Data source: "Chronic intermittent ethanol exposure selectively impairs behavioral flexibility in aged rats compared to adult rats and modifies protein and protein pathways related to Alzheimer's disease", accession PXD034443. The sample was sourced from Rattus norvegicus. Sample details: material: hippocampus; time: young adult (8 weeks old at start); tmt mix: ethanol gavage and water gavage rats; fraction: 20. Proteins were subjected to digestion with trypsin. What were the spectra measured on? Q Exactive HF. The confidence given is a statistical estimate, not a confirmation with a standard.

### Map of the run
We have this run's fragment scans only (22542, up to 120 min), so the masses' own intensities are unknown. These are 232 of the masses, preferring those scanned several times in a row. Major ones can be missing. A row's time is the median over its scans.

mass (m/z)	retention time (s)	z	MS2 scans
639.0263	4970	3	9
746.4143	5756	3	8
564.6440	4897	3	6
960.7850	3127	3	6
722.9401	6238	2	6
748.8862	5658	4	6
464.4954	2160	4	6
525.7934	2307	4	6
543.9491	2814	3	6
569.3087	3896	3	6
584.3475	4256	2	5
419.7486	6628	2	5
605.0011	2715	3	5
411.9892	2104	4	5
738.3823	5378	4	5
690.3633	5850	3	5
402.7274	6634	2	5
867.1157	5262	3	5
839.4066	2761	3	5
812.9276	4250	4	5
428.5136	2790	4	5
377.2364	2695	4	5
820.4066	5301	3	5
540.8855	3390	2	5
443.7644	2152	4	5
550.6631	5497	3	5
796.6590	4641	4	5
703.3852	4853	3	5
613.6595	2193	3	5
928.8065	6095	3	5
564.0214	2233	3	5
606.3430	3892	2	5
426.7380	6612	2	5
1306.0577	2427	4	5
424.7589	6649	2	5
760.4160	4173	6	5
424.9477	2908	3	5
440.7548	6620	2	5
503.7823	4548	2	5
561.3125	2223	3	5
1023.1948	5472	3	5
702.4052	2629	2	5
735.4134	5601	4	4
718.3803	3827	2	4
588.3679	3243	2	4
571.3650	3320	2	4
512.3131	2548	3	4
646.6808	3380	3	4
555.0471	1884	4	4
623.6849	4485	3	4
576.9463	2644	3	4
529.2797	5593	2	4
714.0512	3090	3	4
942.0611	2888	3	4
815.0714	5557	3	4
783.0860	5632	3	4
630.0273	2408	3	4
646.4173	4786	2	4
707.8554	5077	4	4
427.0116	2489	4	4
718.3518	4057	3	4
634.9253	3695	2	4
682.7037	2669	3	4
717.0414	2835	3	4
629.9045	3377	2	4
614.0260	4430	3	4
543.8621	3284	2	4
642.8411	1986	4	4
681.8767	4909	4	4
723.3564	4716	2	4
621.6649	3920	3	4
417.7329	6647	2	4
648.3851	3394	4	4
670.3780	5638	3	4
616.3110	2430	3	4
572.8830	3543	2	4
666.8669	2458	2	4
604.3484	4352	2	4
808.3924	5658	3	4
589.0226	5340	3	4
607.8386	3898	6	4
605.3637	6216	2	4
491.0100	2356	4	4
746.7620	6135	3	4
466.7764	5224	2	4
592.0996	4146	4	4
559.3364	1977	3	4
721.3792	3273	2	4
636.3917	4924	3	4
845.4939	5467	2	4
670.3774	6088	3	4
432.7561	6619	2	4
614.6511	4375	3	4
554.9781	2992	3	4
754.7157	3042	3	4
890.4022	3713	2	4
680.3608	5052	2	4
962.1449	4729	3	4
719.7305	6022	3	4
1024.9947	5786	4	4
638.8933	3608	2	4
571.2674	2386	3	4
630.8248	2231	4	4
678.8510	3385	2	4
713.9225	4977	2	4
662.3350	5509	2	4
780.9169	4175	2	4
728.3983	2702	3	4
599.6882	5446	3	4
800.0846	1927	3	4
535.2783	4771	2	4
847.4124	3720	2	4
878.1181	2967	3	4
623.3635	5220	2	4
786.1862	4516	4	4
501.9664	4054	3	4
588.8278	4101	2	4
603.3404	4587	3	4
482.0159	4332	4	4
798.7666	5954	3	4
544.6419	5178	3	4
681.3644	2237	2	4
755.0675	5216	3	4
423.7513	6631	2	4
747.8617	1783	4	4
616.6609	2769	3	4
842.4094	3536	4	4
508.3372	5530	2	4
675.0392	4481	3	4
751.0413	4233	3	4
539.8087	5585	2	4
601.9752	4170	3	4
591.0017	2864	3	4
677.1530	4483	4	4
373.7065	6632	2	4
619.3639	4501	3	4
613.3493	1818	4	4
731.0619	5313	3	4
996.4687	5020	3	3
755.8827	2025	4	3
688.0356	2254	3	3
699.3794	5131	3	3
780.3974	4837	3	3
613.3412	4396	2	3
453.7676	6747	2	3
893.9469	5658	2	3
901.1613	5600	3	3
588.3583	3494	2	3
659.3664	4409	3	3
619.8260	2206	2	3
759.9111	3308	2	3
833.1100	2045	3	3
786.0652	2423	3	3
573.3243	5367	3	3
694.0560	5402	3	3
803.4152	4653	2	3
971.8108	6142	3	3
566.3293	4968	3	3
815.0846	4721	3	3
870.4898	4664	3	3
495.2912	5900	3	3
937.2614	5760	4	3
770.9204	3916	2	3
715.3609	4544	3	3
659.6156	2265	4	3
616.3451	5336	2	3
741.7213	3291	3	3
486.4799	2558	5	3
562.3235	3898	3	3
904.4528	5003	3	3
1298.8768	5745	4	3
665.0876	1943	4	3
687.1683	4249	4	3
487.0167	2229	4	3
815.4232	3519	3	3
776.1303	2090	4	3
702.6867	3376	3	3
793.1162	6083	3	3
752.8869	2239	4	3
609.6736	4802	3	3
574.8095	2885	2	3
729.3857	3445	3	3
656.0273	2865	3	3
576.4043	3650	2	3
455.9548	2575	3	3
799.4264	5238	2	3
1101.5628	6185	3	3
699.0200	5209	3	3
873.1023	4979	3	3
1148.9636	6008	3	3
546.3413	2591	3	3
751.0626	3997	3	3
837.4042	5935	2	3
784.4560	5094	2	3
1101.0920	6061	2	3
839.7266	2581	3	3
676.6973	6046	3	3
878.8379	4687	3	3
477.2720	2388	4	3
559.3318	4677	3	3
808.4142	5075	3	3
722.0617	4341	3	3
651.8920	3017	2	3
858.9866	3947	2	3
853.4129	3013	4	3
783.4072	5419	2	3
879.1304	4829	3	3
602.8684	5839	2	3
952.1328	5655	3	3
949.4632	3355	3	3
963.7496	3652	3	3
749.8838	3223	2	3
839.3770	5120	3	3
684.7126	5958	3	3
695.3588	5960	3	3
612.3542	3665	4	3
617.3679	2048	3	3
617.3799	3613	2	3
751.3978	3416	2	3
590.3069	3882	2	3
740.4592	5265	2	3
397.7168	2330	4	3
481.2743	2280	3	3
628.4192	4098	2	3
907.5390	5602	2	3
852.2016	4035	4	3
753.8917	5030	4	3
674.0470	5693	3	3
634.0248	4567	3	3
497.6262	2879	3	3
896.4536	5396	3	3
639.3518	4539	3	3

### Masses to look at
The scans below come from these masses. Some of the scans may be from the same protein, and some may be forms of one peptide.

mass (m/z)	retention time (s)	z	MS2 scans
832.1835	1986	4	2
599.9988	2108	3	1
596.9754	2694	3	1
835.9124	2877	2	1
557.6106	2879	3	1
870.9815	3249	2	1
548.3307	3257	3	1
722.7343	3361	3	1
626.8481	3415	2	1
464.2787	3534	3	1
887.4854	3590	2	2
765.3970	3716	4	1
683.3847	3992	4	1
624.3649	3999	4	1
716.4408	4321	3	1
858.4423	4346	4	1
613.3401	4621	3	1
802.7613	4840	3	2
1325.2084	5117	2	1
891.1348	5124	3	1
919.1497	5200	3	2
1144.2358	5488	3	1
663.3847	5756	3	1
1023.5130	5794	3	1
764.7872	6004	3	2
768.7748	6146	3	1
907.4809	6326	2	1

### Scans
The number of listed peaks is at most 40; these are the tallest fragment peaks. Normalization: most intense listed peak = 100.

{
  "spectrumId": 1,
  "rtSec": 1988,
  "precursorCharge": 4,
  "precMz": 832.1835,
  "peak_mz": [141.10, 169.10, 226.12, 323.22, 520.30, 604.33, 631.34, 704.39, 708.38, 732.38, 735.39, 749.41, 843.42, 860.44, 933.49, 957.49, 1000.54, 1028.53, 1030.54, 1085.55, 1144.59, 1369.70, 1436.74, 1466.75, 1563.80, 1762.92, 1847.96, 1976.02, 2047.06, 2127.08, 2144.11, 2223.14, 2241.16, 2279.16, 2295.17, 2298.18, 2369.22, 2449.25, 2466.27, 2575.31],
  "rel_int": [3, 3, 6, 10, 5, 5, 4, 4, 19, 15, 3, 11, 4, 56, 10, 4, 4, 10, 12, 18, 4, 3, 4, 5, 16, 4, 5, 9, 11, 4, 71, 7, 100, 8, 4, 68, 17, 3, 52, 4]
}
Candidates:
1. [TMTpro]-QTSQQ[Ammonia-loss]PAGPPAQQRPPPQGGPPQPGPGPQR | weak, 45%
2. [TMTpro]-Q[Ammonia-loss]TSQQPAGPPAQQRPPPQGGPPQPGPGPQR | very weak, 25%
3. [TMTpro]-QTSQ[Ammonia-loss]QPAGPPAQQRPPPQGGPPQPGPGPQR | very weak, 5%
Annotation (first sequence):
y7+ 708.38
y9+ 933.49
y10+ 1030.54
y12+ 1144.59
y14+ 1369.70
y15+ 1466.75
y16+ 1563.80
y18+ 1847.96
y19+ 1976.02
y20+ 2047.06
y21+ 2144.11
y22+ 2241.16
y23+ 2298.18
y24+ 2369.22
y25+ 2466.27
b4+ 749.41
b5+ 860.44
b6+ 957.49
b7+ 1028.53
b8+ 1085.55
b14+ 1762.92
y21-NH3+ 2127.08
y25-NH3+ 2449.25
b3-NH3+ 604.33
b4-NH3+ 732.38
b5-NH3+ 843.42
b20-NH3+ 2279.16
a7+ 1000.54
int PA-CO 141.10
int PA 169.10
int PQ 226.12

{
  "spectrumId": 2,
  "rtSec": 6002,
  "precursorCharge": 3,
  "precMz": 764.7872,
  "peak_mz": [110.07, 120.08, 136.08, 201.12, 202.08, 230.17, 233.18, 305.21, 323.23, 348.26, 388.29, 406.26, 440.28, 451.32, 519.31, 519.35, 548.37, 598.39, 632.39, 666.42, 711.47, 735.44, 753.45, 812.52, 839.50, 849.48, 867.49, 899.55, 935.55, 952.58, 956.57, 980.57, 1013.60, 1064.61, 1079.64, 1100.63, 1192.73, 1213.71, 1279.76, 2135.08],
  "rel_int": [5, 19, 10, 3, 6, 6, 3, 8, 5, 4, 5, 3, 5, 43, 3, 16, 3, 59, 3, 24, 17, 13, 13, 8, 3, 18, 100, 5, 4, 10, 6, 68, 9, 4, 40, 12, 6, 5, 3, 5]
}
Candidates:
1. [TMTpro]-TLFSNIVLSGGSTLFK[TMTpro] | very strong, 99%
Annotation:
y1+ 451.32
y2+ 598.39
y3+ 711.47
y4+ 812.52
y5+ 899.55
y6+ 956.57
y7+ 1013.60
y8+ 1100.63
y9+ 1213.71
b1+ 406.26
b2+ 519.35
b3+ 666.42
b4+ 753.45
b5+ 867.49
b6+ 980.57
b7+ 1079.64
b8+ 1192.73
b9+ 1279.76
b4-H2O+ 735.44
b5-H2O+ 849.48
a5+ 839.50
a6+ 952.58
int LS 201.12
int SN 202.08
F immonium 120.08
intact tag 305.21

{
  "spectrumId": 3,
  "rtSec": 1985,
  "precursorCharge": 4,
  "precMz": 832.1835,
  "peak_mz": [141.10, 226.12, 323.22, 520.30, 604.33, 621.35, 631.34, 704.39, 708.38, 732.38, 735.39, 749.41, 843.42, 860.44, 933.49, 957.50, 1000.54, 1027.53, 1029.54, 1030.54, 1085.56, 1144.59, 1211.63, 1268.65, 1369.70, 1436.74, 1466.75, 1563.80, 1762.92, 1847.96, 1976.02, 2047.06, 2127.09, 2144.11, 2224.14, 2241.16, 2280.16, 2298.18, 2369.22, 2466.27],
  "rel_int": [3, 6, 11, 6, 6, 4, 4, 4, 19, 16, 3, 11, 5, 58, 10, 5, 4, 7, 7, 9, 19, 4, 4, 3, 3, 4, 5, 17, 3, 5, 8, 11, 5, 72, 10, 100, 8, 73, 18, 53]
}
Candidates: none found

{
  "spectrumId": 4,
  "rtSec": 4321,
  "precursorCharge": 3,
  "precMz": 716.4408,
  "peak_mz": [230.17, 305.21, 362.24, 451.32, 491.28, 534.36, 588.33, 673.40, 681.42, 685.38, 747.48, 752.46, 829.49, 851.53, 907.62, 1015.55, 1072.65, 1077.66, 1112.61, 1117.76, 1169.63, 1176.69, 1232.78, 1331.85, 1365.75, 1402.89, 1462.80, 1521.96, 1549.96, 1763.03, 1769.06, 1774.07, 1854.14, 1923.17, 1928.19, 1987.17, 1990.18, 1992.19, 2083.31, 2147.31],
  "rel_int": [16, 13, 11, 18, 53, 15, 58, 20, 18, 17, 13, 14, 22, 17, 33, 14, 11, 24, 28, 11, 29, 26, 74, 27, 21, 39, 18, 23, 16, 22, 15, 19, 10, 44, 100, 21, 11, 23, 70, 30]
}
Candidates:
1. [TMTpro]-GLK[TMTpro]PLDVAFM[Oxidation]K[TMTpro] | very strong, 99%
Annotation:
y1+ 451.32
b1+ 362.24
b3+ 907.62
b5+ 1117.76
b6+ 1232.78
b7+ 1331.85
b8+ 1402.89
b9+ 1549.96
y2-CH4SO+ 534.36
y3-CH4SO+ 681.42
y4-CH4SO+ 752.46
y5-CH4SO+ 851.53
y8-CH4SO+ 1176.69
y10-NH3+ 1769.06
a9+ 1521.96
precursor+ 2147.31
intact tag 305.21

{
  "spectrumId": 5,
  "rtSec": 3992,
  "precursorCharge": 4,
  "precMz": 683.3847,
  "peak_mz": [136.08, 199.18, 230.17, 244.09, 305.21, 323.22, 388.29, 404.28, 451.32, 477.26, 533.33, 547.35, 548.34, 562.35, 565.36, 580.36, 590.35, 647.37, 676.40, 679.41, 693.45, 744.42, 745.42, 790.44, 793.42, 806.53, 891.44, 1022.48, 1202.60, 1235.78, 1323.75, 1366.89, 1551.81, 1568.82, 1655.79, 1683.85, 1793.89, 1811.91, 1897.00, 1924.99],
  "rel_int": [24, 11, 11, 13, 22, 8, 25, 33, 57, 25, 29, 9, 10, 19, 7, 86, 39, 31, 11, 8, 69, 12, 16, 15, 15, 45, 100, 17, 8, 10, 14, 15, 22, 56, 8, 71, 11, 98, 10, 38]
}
Candidates:
1. [TMTpro]-VENEDMNK[TMTpro]DQILLEK[TMTpro] | very strong, 99%
Annotation:
y1+ 451.32
y2+ 580.36
y3+ 693.45
y4+ 806.53
b1+ 404.28
b2+ 533.33
b3+ 647.37
b5+ 891.44
b6+ 1022.48
b8+ 1568.82
b9+ 1683.85
b10+ 1811.91
b11+ 1924.99
y2-H2O+ 562.35
b10-H2O+ 1793.89
a11+ 1897.00
int EN 244.09
int NK[TMTpro] 547.35
int K[TMTpro]D 548.34
int K[TMTpro]DQ 676.40
int NK[TMTpro]DQ 790.44
int DMNK[TMTpro] 793.42
intact tag 305.21

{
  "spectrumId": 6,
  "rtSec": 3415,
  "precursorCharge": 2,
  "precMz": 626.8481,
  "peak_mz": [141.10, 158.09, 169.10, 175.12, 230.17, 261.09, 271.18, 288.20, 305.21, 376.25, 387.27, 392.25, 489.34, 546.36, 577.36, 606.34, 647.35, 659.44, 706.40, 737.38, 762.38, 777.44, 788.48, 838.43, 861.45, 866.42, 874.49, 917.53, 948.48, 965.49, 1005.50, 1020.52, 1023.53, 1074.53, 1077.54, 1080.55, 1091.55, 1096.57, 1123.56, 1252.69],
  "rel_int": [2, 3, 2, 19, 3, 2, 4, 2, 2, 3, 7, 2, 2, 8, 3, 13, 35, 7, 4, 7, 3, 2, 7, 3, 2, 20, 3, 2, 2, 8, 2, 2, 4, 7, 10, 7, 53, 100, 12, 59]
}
Candidates:
1. [TMTpro]-SVDMEVLR | very strong, 99%
Annotation:
y1+ 175.12
y2+ 288.20
y3+ 387.27
y5+ 647.35
y6+ 762.38
y7+ 861.45
b1+ 392.25
b3+ 606.34
b4+ 737.38
b5+ 866.42
b6+ 965.49
y1-NH3+ 158.09
y2-NH3+ 271.18
a5+ 838.43
precursor+ 1252.69
intact tag 305.21

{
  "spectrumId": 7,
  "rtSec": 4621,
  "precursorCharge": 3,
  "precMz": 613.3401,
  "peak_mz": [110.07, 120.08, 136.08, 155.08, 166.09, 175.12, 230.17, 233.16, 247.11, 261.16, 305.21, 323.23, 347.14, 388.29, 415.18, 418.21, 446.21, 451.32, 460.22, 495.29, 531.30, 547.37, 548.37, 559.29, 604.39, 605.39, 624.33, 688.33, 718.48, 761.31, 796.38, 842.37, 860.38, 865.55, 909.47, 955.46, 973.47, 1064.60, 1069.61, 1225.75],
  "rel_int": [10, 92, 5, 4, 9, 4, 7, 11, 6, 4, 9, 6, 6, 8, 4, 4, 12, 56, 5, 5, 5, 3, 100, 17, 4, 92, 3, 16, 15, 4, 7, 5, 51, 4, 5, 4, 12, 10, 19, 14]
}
Candidates:
1. VM[Oxidation]AGALEGDIFIGPK[TMTpro] | weak, 50%
2. VM[Oxidation]AGALEGDLFIGPK[TMTpro] | weak, 50%
Annotation (first sequence):
y1+ 451.32
y2+ 548.37
y3+ 605.39
y4+ 718.48
y5+ 865.55
b2+ 247.11
b5+ 446.21
b6+ 559.29
b7+ 688.33
b9+ 860.38
b10+ 973.47
b6-CH4SO+ 495.29
b7-CH4SO+ 624.33
b9-CH4SO+ 796.38
b9-H2O+ 842.37
b10-CH4SO+ 909.47
b10-H2O+ 955.46
a5+ 418.21
a6+ 531.30
int GP 155.08
int IF-CO 233.16
int IF 261.16
int M[Oxidation]AGA 347.14
int LEGD 415.18
F immonium 120.08
intact tag 305.21

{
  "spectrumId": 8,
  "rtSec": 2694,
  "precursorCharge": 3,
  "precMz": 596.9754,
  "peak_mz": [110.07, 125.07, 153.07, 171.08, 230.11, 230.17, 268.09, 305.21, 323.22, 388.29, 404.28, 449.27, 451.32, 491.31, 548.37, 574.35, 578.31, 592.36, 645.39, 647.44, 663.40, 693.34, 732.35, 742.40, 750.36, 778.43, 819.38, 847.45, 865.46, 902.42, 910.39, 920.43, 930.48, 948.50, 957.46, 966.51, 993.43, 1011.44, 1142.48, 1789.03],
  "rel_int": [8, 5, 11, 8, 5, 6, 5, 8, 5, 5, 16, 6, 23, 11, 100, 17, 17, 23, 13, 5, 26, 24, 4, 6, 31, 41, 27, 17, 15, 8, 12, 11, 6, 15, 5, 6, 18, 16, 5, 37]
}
Candidates:
1. [TMTpro]-GSEDGC[Carbamidomethyl]TMVPK[TMTpro] | very strong, 99%
Annotation:
y1+ 451.32
y2+ 548.37
y3+ 647.44
b2+ 449.27
b3+ 578.31
b4+ 693.34
b5+ 750.36
b6+ 910.39
b7+ 1011.44
b8+ 1142.48
b5-H2O+ 732.35
b7-H2O+ 993.43
intact tag 305.21

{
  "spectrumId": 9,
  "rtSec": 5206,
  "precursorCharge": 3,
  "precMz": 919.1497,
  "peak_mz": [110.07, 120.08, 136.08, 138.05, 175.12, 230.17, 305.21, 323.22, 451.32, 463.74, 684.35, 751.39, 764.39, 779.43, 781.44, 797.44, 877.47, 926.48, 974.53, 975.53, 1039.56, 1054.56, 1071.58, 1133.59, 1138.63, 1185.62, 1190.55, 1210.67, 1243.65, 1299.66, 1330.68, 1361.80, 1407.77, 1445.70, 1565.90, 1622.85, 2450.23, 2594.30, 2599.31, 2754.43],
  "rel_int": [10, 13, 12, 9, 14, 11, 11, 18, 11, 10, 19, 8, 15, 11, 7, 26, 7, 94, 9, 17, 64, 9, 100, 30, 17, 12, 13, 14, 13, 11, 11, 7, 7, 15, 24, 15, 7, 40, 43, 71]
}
Candidates:
1. [TMTpro]-SVYNFC[Carbamidomethyl]DK[TMTpro]PWVFAQMVR | moderate, 80%
Annotation:
y1+ 175.12
y6+ 751.39
y9+ 1133.59
y10+ 1565.90
b7+ 1190.55
b8+ 1622.85
F immonium 120.08
Y immonium 136.08
intact tag 305.21

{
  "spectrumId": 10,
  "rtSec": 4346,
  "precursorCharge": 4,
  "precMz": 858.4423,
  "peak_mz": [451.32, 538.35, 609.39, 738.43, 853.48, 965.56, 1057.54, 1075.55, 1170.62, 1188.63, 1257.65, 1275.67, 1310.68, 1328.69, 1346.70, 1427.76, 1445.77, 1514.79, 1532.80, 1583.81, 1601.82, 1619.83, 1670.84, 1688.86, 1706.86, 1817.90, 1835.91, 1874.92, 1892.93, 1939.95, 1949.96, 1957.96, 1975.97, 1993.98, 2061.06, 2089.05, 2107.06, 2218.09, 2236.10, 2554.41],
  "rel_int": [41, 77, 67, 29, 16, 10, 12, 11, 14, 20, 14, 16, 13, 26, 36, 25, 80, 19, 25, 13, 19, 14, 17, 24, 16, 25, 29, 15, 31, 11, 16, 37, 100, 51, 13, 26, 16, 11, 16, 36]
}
Candidates:
1. [TMTpro]-EHGYLGNLSAVSSSEGTIEETLNEASK[TMTpro] | very strong, 99%
Annotation:
y1+ 451.32
y2+ 538.35
y3+ 609.39
y4+ 738.43
y6+ 965.56
b7+ 1075.55
b8+ 1188.63
b9+ 1275.67
b10+ 1346.70
b11+ 1445.77
b12+ 1532.80
b13+ 1619.83
b14+ 1706.86
b15+ 1835.91
b16+ 1892.93
b17+ 1993.98
b18+ 2107.06
b19+ 2236.10
b7-H2O+ 1057.54
b8-H2O+ 1170.62
b9-H2O+ 1257.65
b10-H2O+ 1328.69
b11-H2O+ 1427.76
b12-H2O+ 1514.79
b13-H2O+ 1601.82
b14-H2O+ 1688.86
b15-H2O+ 1817.90
b16-H2O+ 1874.92
b17-H2O+ 1975.97
b18-H2O+ 2089.05
b19-H2O+ 2218.09

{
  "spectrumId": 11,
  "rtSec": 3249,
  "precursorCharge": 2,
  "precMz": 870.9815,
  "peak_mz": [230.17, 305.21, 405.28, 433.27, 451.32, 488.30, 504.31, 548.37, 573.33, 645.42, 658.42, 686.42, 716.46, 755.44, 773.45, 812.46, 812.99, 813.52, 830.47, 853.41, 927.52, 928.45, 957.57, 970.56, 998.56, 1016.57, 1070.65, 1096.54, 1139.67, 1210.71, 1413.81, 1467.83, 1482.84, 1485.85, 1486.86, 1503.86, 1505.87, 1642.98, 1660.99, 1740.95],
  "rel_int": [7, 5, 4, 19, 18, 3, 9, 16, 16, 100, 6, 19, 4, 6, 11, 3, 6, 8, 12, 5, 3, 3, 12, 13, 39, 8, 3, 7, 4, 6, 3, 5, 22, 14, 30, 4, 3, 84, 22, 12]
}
Candidates:
1. [TMTpro]-QAS[Phospho]ISGPAPPK[TMTpro] | very strong, 99%
Annotation:
y1+ 451.32
y2+ 548.37
y3+ 645.42
y4+ 716.46
y5+ 813.52
y7+ 957.57
y8+ 1070.65
b1+ 433.27
b2+ 504.31
b6+ 928.45
b8+ 1096.54
y9-H3PO4+ 1139.67
y10-H3PO4+ 1210.71
b3-H3PO4+ 573.33
b4-H3PO4+ 686.42
b5-H3PO4+ 773.45
b5-H2O+ 853.41
b6-H3PO4+ 830.47
b7-H3PO4+ 927.52
b8-H3PO4+ 998.56
a1+ 405.28
precursor+ 1740.95
intact tag 305.21

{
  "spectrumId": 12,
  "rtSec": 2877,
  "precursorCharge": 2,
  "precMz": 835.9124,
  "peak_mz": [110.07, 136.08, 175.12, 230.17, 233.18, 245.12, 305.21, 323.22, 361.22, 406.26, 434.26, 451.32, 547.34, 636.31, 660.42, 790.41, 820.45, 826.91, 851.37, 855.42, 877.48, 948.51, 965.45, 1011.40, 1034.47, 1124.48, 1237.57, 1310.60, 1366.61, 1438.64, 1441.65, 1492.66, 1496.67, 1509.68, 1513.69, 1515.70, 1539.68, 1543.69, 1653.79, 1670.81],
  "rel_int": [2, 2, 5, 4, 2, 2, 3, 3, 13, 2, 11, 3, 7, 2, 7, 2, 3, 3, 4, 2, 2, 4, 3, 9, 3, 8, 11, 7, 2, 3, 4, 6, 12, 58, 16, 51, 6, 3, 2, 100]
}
Candidates:
1. [TMTpro]-ELIC[Carbamidomethyl]GAC[Carbamidomethyl]SDVSR | very strong, 99%
Annotation:
y1+ 175.12
y3+ 361.22
y8+ 851.37
y9+ 1011.40
y10+ 1124.48
y11+ 1237.57
b1+ 434.26
b2+ 547.34
b3+ 660.42
b4+ 820.45
b5+ 877.48
b6+ 948.51
b9+ 1310.60
y2-NH3+ 245.12
a1+ 406.26
precursor-H2O++ 826.91
precursor+ 1670.81
intact tag 305.21

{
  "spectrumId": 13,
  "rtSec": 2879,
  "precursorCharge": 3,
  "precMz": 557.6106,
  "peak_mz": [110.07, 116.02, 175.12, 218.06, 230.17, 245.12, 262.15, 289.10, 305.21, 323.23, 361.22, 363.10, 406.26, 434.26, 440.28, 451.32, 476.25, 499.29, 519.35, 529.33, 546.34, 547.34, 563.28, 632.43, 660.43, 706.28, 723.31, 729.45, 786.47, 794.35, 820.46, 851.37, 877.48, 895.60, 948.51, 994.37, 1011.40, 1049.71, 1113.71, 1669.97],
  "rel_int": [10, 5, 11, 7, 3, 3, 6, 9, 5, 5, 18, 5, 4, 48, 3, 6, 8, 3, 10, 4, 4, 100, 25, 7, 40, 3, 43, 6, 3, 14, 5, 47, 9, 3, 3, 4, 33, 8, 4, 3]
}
The same neutral mass as scan 12, at another charge and at about the same time. The peaks in common include scan 12's b3+, b4+, b5+, b6+, y1+, y3+, y8+ and y9+.
Candidates:
1. [TMTpro]-ELIC[Carbamidomethyl]GAC[Carbamidomethyl]SDVSR | very strong, 99%
Annotation:
y1+ 175.12
y2+ 262.15
y3+ 361.22
y4+ 476.25
y5+ 563.28
y6+ 723.31
y7+ 794.35
y8+ 851.37
y9+ 1011.40
b1+ 434.26
b2+ 547.34
b3+ 660.43
b4+ 820.46
b5+ 877.48
b6+ 948.51
y2-NH3+ 245.12
y6-NH3+ 706.28
y9-NH3+ 994.37
b2-H2O+ 529.33
a1+ 406.26
a2+ 519.35
a3+ 632.43
int C[Carbamidomethyl]G 218.06
int C[Carbamidomethyl]GA 289.10
int C[Carbamidomethyl]SD 363.10
intact tag 305.21

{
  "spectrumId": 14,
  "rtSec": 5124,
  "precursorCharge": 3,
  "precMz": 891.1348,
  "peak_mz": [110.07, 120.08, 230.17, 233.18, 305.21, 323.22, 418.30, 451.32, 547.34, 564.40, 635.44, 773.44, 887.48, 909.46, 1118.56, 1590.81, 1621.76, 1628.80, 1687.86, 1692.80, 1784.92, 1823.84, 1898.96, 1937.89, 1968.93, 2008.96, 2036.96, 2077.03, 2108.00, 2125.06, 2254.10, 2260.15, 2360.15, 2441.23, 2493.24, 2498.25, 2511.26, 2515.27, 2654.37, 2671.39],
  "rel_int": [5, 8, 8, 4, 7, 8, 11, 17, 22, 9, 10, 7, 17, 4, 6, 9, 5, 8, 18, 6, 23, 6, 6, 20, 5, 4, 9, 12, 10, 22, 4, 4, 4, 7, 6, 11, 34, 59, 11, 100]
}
Candidates:
1. [TMTpro]-LEPENPPPYEEAMNVALK[TMTpro] with a sodium ion in place of a proton (+21.982 Da); the site is not settled | strong, 90%
Annotation:
y1+ 451.32
y2+ 564.40
y3+ 635.44
y11+ 1590.81
y12+ 1687.86
y13+ 1784.92
y14+ 1898.96
y16+ 2125.06
y17+ 2254.10
b1+ 418.30
b2+ 547.34
b4+ 773.44
b5+ 887.48
b11+ 1621.76
b12+ 1692.80
b13+ 1823.84
b14+ 1937.89
b15+ 2036.96
b16+ 2108.00
y17-H2O++ 1118.56
a15+ 2008.96
precursor+ 2671.39
intact tag 305.21

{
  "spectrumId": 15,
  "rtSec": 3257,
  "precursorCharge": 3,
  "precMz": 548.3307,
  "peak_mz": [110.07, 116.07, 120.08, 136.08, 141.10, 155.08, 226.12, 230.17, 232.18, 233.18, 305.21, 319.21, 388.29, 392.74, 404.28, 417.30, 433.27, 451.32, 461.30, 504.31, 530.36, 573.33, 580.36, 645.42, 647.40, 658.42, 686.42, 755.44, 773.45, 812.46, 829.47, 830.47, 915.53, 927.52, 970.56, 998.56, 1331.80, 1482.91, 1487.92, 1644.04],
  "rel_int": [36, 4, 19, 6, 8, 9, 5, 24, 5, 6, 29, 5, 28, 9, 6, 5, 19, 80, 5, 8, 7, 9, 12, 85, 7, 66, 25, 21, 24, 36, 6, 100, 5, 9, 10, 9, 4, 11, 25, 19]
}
Against scan 11, the neutral mass is about 97.98 Da lighter. Shared peaks include that scan's b1+, b2+, y1+ and y3+. Shifted by that mass: that scan's b6+ to 830.47, b8+ to 998.56.
Candidates:
1. [TMTpro]-QAS[Dehydrated]ISGPAPPK[TMTpro] | moderate, 80%
2. [TMTpro]-QASIS[Dehydrated]GPAPPK[TMTpro] | very weak, 10%
Annotation (first sequence):
y1+ 451.32
y3+ 645.42
b1+ 433.27
b2+ 504.31
b3+ 573.33
b4+ 686.42
b5+ 773.45
b6+ 830.47
b7+ 927.52
b8+ 998.56
y2-H2O+ 530.36
b5-H2O+ 755.44
b6-H2O+ 812.46
a4+ 658.42
a8+ 970.56
int GP 155.08
int GPA 226.12
intact tag 305.21

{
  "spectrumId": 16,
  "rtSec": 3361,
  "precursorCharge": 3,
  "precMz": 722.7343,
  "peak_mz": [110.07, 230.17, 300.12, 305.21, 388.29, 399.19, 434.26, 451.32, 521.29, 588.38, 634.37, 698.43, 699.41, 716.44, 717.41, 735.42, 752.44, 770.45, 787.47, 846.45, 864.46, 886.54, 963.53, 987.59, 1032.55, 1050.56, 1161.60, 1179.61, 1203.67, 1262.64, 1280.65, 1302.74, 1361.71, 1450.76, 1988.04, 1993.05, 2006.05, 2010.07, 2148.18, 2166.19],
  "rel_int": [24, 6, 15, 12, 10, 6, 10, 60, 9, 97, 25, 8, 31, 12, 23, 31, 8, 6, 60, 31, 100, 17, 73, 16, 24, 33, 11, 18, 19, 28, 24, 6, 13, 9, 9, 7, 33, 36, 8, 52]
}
Candidates:
1. [TMTpro]-ESLTEVSETVAQHK[TMTpro] | very strong, 99%
Annotation:
y1+ 451.32
y2+ 588.38
y3+ 716.44
y4+ 787.47
y5+ 886.54
y6+ 987.59
y8+ 1203.67
y9+ 1302.74
b1+ 434.26
b2+ 521.29
b3+ 634.37
b4+ 735.42
b5+ 864.46
b6+ 963.53
b7+ 1050.56
b8+ 1179.61
b9+ 1280.65
b11+ 1450.76
y3-H2O+ 698.43
y3-NH3+ 699.41
y4-NH3+ 770.45
b4-H2O+ 717.41
b5-H2O+ 846.45
b7-H2O+ 1032.55
b8-H2O+ 1161.60
b9-H2O+ 1262.64
b10-H2O+ 1361.71
precursor+ 2166.19
H immonium 110.07
intact tag 305.21

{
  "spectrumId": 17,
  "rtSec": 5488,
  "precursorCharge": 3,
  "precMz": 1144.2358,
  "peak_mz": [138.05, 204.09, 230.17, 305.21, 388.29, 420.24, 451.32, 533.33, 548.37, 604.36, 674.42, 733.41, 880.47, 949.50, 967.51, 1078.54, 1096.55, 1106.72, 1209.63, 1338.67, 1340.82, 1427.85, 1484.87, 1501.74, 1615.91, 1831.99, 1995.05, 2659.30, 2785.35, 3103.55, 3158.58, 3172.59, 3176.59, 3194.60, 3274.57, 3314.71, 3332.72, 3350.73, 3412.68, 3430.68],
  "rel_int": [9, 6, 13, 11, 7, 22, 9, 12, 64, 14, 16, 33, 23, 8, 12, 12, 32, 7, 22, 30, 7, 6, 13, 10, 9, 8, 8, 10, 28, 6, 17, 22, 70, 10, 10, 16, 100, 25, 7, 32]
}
Candidates:
1. [TMTpro]-DLAEFSELEYSEMGSSFK[TMTpro]GS[Phospho]PK[TMTpro] | very strong, 98%
Annotation:
y1+ 451.32
y2+ 548.37
b1+ 420.24
b2+ 533.33
b3+ 604.36
b4+ 733.41
b5+ 880.47
b6+ 967.51
b7+ 1096.55
b8+ 1209.63
b9+ 1338.67
b10+ 1501.74
b18+ 2659.30
y4-H3PO4+ 674.42
y5-H3PO4+ 1106.72
y7-H3PO4+ 1340.82
y8-H3PO4+ 1427.85
y9-H3PO4+ 1484.87
y10-H3PO4+ 1615.91
y12-H3PO4+ 1831.99
y13-H3PO4+ 1995.05
b6-H2O+ 949.50
b7-H2O+ 1078.54
b20-H3PO4+ 2785.35
precursor+ 3430.68
intact tag 305.21

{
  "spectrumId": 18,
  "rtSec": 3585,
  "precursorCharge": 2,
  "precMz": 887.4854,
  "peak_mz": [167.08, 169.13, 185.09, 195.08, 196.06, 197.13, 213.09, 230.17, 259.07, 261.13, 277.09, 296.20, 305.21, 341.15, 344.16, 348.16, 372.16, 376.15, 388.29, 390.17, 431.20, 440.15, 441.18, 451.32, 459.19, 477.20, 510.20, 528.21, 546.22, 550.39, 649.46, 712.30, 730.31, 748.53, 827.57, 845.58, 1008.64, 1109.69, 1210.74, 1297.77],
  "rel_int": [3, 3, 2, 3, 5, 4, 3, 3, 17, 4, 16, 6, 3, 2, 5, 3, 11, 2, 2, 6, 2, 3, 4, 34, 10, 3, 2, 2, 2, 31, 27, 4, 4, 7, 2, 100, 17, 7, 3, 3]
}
Candidates:
1. EM[Oxidation]LSSTTYPVVVK[TMTpro] | very strong, 99%
Annotation:
y1+ 451.32
y2+ 550.39
y3+ 649.46
y4+ 748.53
y5+ 845.58
y6+ 1008.64
y7+ 1109.69
y8+ 1210.74
y9+ 1297.77
b2+ 277.09
b3+ 390.17
b4+ 477.20
b2-CH4SO+ 213.09
b2-H2O+ 259.07
b3-H2O+ 372.16
b4-H2O+ 459.19
b5-H2O+ 546.22
int PV-CO 169.13
int PV 197.13
int M[Oxidation]L 261.13
int PVV 296.20
int M[Oxidation]LS 348.16
intact tag 305.21

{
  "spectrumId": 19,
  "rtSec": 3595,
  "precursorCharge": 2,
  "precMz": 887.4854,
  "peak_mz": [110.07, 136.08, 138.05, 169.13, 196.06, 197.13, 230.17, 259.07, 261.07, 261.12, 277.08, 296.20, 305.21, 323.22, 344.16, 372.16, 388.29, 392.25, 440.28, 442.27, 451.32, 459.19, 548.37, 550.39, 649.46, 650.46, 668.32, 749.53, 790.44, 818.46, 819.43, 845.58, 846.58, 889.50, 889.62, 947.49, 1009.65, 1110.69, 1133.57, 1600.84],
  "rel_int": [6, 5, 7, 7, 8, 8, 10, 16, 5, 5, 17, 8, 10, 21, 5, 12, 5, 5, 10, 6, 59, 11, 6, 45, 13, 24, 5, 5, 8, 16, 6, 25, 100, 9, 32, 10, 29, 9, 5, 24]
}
Same precursor as scan 18 and at about the same time. Shared peaks include that scan's b2+, y1+, y2+, y3+ and y5+.
Candidates:
1. EM[Oxidation]LSSTTYPVVVK[TMTpro] | strong, 90%
Annotation:
y1+ 451.32
y2+ 550.39
y3+ 649.46
y5+ 845.58
b2+ 277.08
b2-H2O+ 259.07
b3-H2O+ 372.16
b4-H2O+ 459.19
int PVV 296.20
Y immonium 136.08
intact tag 305.21

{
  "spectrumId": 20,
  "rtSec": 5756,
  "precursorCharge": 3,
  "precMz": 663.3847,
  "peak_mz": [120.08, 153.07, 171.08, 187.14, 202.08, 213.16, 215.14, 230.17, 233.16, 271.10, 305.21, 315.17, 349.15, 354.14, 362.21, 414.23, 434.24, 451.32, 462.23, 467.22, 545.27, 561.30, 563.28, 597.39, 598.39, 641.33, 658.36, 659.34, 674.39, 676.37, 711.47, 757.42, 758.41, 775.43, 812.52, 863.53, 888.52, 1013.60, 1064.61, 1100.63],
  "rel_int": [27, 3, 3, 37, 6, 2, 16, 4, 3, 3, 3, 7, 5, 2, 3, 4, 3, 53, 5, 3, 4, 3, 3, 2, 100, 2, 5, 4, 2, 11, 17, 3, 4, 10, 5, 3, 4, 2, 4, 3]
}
Against scan 2, the neutral mass is about 304.21 Da lighter. Shared peaks include that scan's y1+, y2+, y3+, y4+, y7+ and y8+. Moved by the same mass: that scan's b2+ to 215.14, b3+ to 362.21, b5+ to 563.28, b6+ to 676.37, b7+ to 775.43.
Candidates:
1. TLFSNIVLSGGSTLFK[TMTpro] | very strong, 99%
Annotation:
y1+ 451.32
y2+ 598.39
y3+ 711.47
y4+ 812.52
y7+ 1013.60
y8+ 1100.63
b2+ 215.14
b3+ 362.21
b5+ 563.28
b6+ 676.37
b7+ 775.43
b8+ 888.52
b5-H2O+ 545.27
b6-H2O+ 658.36
b6-NH3+ 659.34
b7-H2O+ 757.42
b7-NH3+ 758.41
a2+ 187.14
int SN 202.08
int IV 213.16
int SNI 315.17
int FSN 349.15
int SNIV 414.23
int LFSN 462.23
F immonium 120.08
intact tag 305.21

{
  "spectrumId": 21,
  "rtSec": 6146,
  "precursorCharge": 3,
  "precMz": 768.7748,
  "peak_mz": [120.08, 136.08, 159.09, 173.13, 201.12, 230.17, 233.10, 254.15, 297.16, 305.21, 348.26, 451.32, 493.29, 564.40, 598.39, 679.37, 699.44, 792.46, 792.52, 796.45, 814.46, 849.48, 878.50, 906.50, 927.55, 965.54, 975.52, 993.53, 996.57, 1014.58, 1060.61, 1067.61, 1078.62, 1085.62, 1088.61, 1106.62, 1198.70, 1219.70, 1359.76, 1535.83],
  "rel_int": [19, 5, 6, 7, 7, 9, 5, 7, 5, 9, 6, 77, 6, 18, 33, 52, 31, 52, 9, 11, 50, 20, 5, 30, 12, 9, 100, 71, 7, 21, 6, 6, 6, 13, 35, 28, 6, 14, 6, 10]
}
Candidates:
1. [TMTpro]-STWIGGSILASLDTFK[TMTpro] | very strong, 99%
Annotation:
y1+ 451.32
y2+ 598.39
y3+ 699.44
y4+ 814.46
y5+ 927.55
y6+ 1014.58
y7+ 1085.62
y8+ 1198.70
b2+ 493.29
b3+ 679.37
b4+ 792.46
b5+ 849.48
b6+ 906.50
b7+ 993.53
b8+ 1106.62
b9+ 1219.70
y4-H2O+ 796.45
y6-H2O+ 996.57
y7-H2O+ 1067.61
b7-H2O+ 975.52
b8-H2O+ 1088.61
b11-H2O+ 1359.76
a6+ 878.50
a7+ 965.54
a8+ 1078.62
int SI-CO 173.13
int SI 201.12
F immonium 120.08
W immonium 159.09
intact tag 305.21

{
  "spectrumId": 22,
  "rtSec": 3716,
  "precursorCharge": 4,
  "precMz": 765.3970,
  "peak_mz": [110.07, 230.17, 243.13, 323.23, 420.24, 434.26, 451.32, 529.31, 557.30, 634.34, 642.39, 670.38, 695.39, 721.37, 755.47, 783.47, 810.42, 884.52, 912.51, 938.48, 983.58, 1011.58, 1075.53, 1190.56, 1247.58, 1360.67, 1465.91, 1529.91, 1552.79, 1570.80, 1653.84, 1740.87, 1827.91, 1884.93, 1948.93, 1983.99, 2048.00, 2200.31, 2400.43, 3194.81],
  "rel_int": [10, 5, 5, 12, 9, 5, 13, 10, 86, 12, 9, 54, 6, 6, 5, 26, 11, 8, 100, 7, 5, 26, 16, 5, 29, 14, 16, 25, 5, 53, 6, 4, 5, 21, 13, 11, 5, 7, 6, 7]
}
Candidates:
1. [TMTpro]-DHIIEVVGSSM[Oxidation]PLIGDHQDEDK[TMTpro] | very strong, 99%
Annotation:
y1+ 451.32
y3+ 695.39
y4+ 810.42
y5+ 938.48
y6+ 1075.53
y7+ 1190.56
y8+ 1247.58
y9+ 1360.67
y11+ 1570.80
y15+ 1948.93
y16+ 2048.00
b1+ 420.24
b2+ 557.30
b3+ 670.38
b4+ 783.47
b5+ 912.51
b6+ 1011.58
y11-H2O+ 1552.79
y12-CH4SO+ 1653.84
y13-CH4SO+ 1740.87
y14-CH4SO+ 1827.91
y15-CH4SO+ 1884.93
y16-CH4SO+ 1983.99
a2+ 529.31
a3+ 642.39
a4+ 755.47
a5+ 884.52
a6+ 983.58
int IE 243.13
H immonium 110.07

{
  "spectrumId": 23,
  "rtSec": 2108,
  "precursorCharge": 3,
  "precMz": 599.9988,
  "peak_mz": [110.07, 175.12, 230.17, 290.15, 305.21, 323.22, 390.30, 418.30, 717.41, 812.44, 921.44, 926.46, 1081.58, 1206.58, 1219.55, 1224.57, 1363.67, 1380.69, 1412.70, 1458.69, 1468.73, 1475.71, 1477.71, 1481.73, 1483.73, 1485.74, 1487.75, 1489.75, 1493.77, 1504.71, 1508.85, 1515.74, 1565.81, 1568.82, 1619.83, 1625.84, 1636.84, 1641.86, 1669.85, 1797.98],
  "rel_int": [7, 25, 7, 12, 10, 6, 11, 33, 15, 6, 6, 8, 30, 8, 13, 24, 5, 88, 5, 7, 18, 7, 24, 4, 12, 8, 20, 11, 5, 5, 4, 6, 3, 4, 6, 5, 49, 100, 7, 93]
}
Candidates:
1. [TMTpro]-LPSDTEK[TMTpro]EDR | strong, 90%
Annotation:
y1+ 175.12
y2+ 290.15
y6+ 1081.58
y9+ 1380.69
b1+ 418.30
b4+ 717.41
b8+ 1508.85
b9++ 812.44
y9-NH3+ 1363.67
a1+ 390.30
precursor+ 1797.98
intact tag 305.21

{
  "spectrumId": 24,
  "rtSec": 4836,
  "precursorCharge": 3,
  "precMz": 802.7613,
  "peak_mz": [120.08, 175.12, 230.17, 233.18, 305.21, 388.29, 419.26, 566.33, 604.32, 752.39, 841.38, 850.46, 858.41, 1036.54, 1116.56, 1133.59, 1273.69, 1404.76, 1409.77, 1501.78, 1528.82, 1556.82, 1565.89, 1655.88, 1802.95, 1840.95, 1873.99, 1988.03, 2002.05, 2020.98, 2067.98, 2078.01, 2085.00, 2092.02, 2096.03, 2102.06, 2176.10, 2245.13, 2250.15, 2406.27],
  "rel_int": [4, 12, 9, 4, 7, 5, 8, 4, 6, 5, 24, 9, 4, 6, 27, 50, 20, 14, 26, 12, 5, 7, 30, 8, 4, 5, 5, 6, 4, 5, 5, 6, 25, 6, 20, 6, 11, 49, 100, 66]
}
Candidates:
1. [TMTpro]-NFC[Carbamidomethyl]DK[TMTpro]PWVFAQMVR | very strong, 99%
Annotation:
y1+ 175.12
y5+ 604.32
y7+ 850.46
y8+ 1036.54
y9+ 1133.59
y10+ 1565.89
y12+ 1840.95
y13+ 1988.03
b1+ 419.26
b2+ 566.33
b4+ 841.38
b5+ 1273.69
b7+ 1556.82
b8+ 1655.88
b9+ 1802.95
b10+ 1873.99
b11+ 2002.05
a7+ 1528.82
precursor+ 2406.27
F immonium 120.08
intact tag 305.21

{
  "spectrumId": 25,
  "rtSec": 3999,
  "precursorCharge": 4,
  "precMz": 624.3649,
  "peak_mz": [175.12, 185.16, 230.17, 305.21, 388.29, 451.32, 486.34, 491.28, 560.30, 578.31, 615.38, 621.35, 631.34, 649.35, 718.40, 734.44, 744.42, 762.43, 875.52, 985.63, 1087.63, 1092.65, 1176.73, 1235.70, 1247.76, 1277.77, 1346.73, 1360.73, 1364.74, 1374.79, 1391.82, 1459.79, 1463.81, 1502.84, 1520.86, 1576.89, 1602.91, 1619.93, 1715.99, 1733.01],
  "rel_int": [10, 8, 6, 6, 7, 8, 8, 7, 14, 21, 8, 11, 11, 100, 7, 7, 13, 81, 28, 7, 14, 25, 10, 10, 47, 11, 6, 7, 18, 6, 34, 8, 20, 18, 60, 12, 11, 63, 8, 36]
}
Candidates:
1. [TMTpro]-GESAILVENTK[TMTpro]EEVIVR | very strong, 99%
Annotation:
y1+ 175.12
y4+ 486.34
y5+ 615.38
y6+ 744.42
y7+ 1176.73
y8+ 1277.77
y9+ 1391.82
y10+ 1520.86
y11+ 1619.93
y12+ 1733.01
b2+ 491.28
b3+ 578.31
b4+ 649.35
b5+ 762.43
b6+ 875.52
y9-NH3+ 1374.79
y10-H2O+ 1502.84
y11-NH3+ 1602.91
y12-NH3+ 1715.99
b3-H2O+ 560.30
b4-H2O+ 631.34
a4+ 621.35
a5+ 734.44
intact tag 305.21

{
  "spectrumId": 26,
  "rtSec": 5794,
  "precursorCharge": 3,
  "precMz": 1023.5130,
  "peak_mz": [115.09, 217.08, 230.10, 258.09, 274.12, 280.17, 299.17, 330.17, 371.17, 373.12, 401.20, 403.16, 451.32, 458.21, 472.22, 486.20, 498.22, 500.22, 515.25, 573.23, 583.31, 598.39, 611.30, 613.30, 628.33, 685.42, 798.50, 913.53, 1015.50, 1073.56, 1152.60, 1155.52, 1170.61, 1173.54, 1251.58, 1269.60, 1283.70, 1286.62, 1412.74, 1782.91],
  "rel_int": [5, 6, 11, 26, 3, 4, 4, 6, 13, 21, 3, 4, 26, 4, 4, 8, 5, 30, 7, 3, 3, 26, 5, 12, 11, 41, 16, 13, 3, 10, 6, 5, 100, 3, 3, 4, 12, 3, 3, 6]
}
Candidates:
1. SEIANIQSGADSLPC[Carbamidomethyl]LELPC[Carbamidomethyl]DLSFK[TMTpro] | very strong, 99%
Annotation:
y1+ 451.32
y2+ 598.39
y3+ 685.42
y4+ 798.50
y5+ 913.53
y6+ 1073.56
y7+ 1170.61
y8+ 1283.70
y9+ 1412.74
y12+ 1782.91
b2+ 217.08
b3+ 330.17
b4+ 401.20
b5+ 515.25
b6+ 628.33
b12+ 1173.54
b13+ 1286.62
y7-H2O+ 1152.60
b5-NH3+ 498.22
b6-NH3+ 611.30
b12-H2O+ 1155.52
b13-NH3+ 1269.60
int PC[Carbamidomethyl]-CO 230.10
int PC[Carbamidomethyl] 258.09
int IAN 299.17
int LPC[Carbamidomethyl] 371.17
int PC[Carbamidomethyl]D 373.12
int C[Carbamidomethyl]LE 403.16
int SLPC[Carbamidomethyl] 458.21
int LPC[Carbamidomethyl]D 486.20
int PC[Carbamidomethyl]LE 500.22
int PC[Carbamidomethyl]DLS 573.23
int PC[Carbamidomethyl]LEL 613.30

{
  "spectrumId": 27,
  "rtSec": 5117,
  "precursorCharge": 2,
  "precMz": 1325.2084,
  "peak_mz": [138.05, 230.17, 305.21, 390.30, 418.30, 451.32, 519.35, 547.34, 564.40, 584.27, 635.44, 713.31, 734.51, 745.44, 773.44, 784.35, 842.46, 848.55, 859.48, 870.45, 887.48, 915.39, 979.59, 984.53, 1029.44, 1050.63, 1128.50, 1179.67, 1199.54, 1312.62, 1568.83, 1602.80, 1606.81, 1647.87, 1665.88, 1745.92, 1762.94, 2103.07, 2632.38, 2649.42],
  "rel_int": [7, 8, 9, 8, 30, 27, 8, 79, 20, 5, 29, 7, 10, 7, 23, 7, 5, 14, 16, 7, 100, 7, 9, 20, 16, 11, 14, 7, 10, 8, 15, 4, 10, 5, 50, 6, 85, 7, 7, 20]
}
Relative to scan 14, this peptide measures about 21.98 Da lighter. The peaks in common include scan 14's b1+, b2+, b4+, b5+, y1+, y2+ and y3+. Shifted by that mass: scan 14's y11+ to 1568.83, y12+ to 1665.88, y13+ to 1762.94, y16+ to 2103.07.
Candidates:
1. [TMTpro]-LEPENPPPYEEAMNVALK[TMTpro] | very strong, 99%
Annotation:
y1+ 451.32
y2+ 564.40
y3+ 635.44
y4+ 734.51
y5+ 848.55
y6+ 979.59
y7+ 1050.63
y8+ 1179.67
y11+ 1568.83
y12+ 1665.88
y13+ 1762.94
y16+ 2103.07
b1+ 418.30
b2+ 547.34
b4+ 773.44
b5+ 887.48
b6+ 984.53
y12-H2O+ 1647.87
y13-NH3+ 1745.92
b5-NH3+ 870.45
a1+ 390.30
a2+ 519.35
a4+ 745.44
a5+ 859.48
precursor+ 2649.42
int PPPYE 584.27
int PPPYEE 713.31
intact tag 305.21

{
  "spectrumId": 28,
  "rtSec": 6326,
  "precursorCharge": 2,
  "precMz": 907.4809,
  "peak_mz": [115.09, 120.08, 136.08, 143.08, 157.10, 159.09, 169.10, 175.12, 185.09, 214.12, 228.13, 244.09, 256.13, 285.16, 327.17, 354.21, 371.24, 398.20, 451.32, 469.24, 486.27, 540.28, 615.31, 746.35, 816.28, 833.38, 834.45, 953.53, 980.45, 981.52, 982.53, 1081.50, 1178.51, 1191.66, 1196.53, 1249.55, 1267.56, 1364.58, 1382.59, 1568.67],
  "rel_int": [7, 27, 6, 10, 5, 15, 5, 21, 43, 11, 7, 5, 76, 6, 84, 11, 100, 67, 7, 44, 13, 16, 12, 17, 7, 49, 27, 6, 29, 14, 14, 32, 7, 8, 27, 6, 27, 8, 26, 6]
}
Candidates:
1. [TMTpro]-LGTEEFPLIDQTF | weak, 60%
Annotation:
b5+ 834.45
b6+ 981.52
b8+ 1191.66
a6+ 953.53
F immonium 120.08
b6+ isotope 982.53

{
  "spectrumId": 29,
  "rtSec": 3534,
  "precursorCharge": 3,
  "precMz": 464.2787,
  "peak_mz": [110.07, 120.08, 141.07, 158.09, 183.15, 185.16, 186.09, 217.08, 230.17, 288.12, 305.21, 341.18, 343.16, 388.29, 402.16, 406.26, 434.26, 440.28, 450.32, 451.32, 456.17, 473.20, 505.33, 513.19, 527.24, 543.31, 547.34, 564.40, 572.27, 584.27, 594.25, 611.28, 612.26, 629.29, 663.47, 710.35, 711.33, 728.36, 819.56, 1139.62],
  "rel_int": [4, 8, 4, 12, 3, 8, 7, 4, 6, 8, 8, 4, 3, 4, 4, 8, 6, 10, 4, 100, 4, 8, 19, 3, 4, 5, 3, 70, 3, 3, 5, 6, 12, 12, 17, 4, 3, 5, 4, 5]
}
Candidates:
1. NATDAVGVVLK[TMTpro] | very strong, 99%
Annotation:
y1+ 451.32
y2+ 564.40
y3+ 663.47
y5+ 819.56
b2+ 186.09
b4+ 402.16
b5+ 473.20
b6+ 572.27
b7+ 629.29
b8+ 728.36
b5-NH3+ 456.17
b7-H2O+ 611.28
b7-NH3+ 612.26
b8-H2O+ 710.35
b8-NH3+ 711.33
a2+ 158.09
int TD 217.08
int ATD 288.12
int DAVG 343.16
intact tag 305.21

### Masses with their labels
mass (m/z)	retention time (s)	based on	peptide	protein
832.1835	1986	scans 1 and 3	[TMTpro]-QTSQQ[Ammonia-loss]PAGPPAQQRPPPQGGPPQPGPGPQR (only a guess)	Syn1, if the peptide is right
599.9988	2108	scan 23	[TMTpro]-LPSDTEK[TMTpro]EDR	Rtn4
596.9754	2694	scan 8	[TMTpro]-GSEDGC[Carbamidomethyl]TMVPK[TMTpro]	Smpd2
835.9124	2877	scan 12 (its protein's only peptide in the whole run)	[TMTpro]-ELIC[Carbamidomethyl]GAC[Carbamidomethyl]SDVSR	Mycbp2 (rests on one peptide)
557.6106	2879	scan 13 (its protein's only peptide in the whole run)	[TMTpro]-ELIC[Carbamidomethyl]GAC[Carbamidomethyl]SDVSR	Mycbp2 (rests on one peptide)
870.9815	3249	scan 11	[TMTpro]-QAS[Phospho]ISGPAPPK[TMTpro]	Syn1
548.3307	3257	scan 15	[TMTpro]-QAS[Dehydrated]ISGPAPPK[TMTpro] (site uncertain)	Syn1
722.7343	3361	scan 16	[TMTpro]-ESLTEVSETVAQHK[TMTpro]	Rtn4
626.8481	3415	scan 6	[TMTpro]-SVDMEVLR	Syn1
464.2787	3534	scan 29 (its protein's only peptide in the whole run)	NATDAVGVVLK[TMTpro]	Dap3 (rests on one peptide)
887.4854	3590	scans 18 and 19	EM[Oxidation]LSSTTYPVVVK[TMTpro]	Syn1
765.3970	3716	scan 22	[TMTpro]-DHIIEVVGSSM[Oxidation]PLIGDHQDEDK[TMTpro]	Syn1
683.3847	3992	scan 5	[TMTpro]-VENEDMNK[TMTpro]DQILLEK[TMTpro]	Septin2
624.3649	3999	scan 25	[TMTpro]-GESAILVENTK[TMTpro]EEVIVR	Rtn4
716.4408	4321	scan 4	[TMTpro]-GLK[TMTpro]PLDVAFM[Oxidation]K[TMTpro]	Septin2
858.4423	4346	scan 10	[TMTpro]-EHGYLGNLSAVSSSEGTIEETLNEASK[TMTpro]	Rtn4
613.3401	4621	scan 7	VM[Oxidation]AGALEGDIFIGPK[TMTpro] (I or L uncertain)	Actr1a
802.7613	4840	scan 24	[TMTpro]-NFC[Carbamidomethyl]DK[TMTpro]PWVFAQMVR	Syn1
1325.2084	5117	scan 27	[TMTpro]-LEPENPPPYEEAMNVALK[TMTpro]	Rtn4
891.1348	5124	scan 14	[TMTpro]-LEPENPPPYEEAMNVALK[TMTpro] + a sodium ion in place of a proton (+21.982 Da) (site open)	Rtn4
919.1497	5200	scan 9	[TMTpro]-SVYNFC[Carbamidomethyl]DK[TMTpro]PWVFAQMVR (uncertain)	Syn1, if the peptide is right
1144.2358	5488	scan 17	[TMTpro]-DLAEFSELEYSEMGSSFK[TMTpro]GS[Phospho]PK[TMTpro]	Rtn4
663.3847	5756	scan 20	TLFSNIVLSGGSTLFK[TMTpro]	Actr1a
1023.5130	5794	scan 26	SEIANIQSGADSLPC[Carbamidomethyl]LELPC[Carbamidomethyl]DLSFK[TMTpro]	Rtn4
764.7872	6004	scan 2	[TMTpro]-TLFSNIVLSGGSTLFK[TMTpro]	Actr1a
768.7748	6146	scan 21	[TMTpro]-STWIGGSILASLDTFK[TMTpro]	Actr1a
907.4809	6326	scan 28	[TMTpro]-LGTEEFPLIDQTF (uncertain)	Syn1, if the peptide is right

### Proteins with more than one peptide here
- Scans 2, 7, 20 and 21: 3 peptides of Alpha-centractin (Actr1a, P85515). These scans cover residues 47-61, 293-308 and 339-354 of its 376 residues.
- Scans 4 and 5: 2 peptides of Septin-2 (Septin2, Q91Y81). These scans cover residues 159-169 and 311-325 of its 361 residues.
- Scans 6, 11, 15, 18, 19, 22 and 24: 5 peptides of Synapsin-1 (Syn1, P09951). These scans cover residues 162-169, 221-234, 257-269, 382-403 and 564-574 of its 704 residues. Scans 1, 9 and 28 may belong here too.
- Scans 10, 14, 16, 17, 23, 25, 26 and 27: 7 peptides of Reticulon-4 (Rtn4, Q9JK11). These scans cover residues 236-262, 276-314, 629-646, 746-759, 871-895 and 952-961 of its 1163 residues.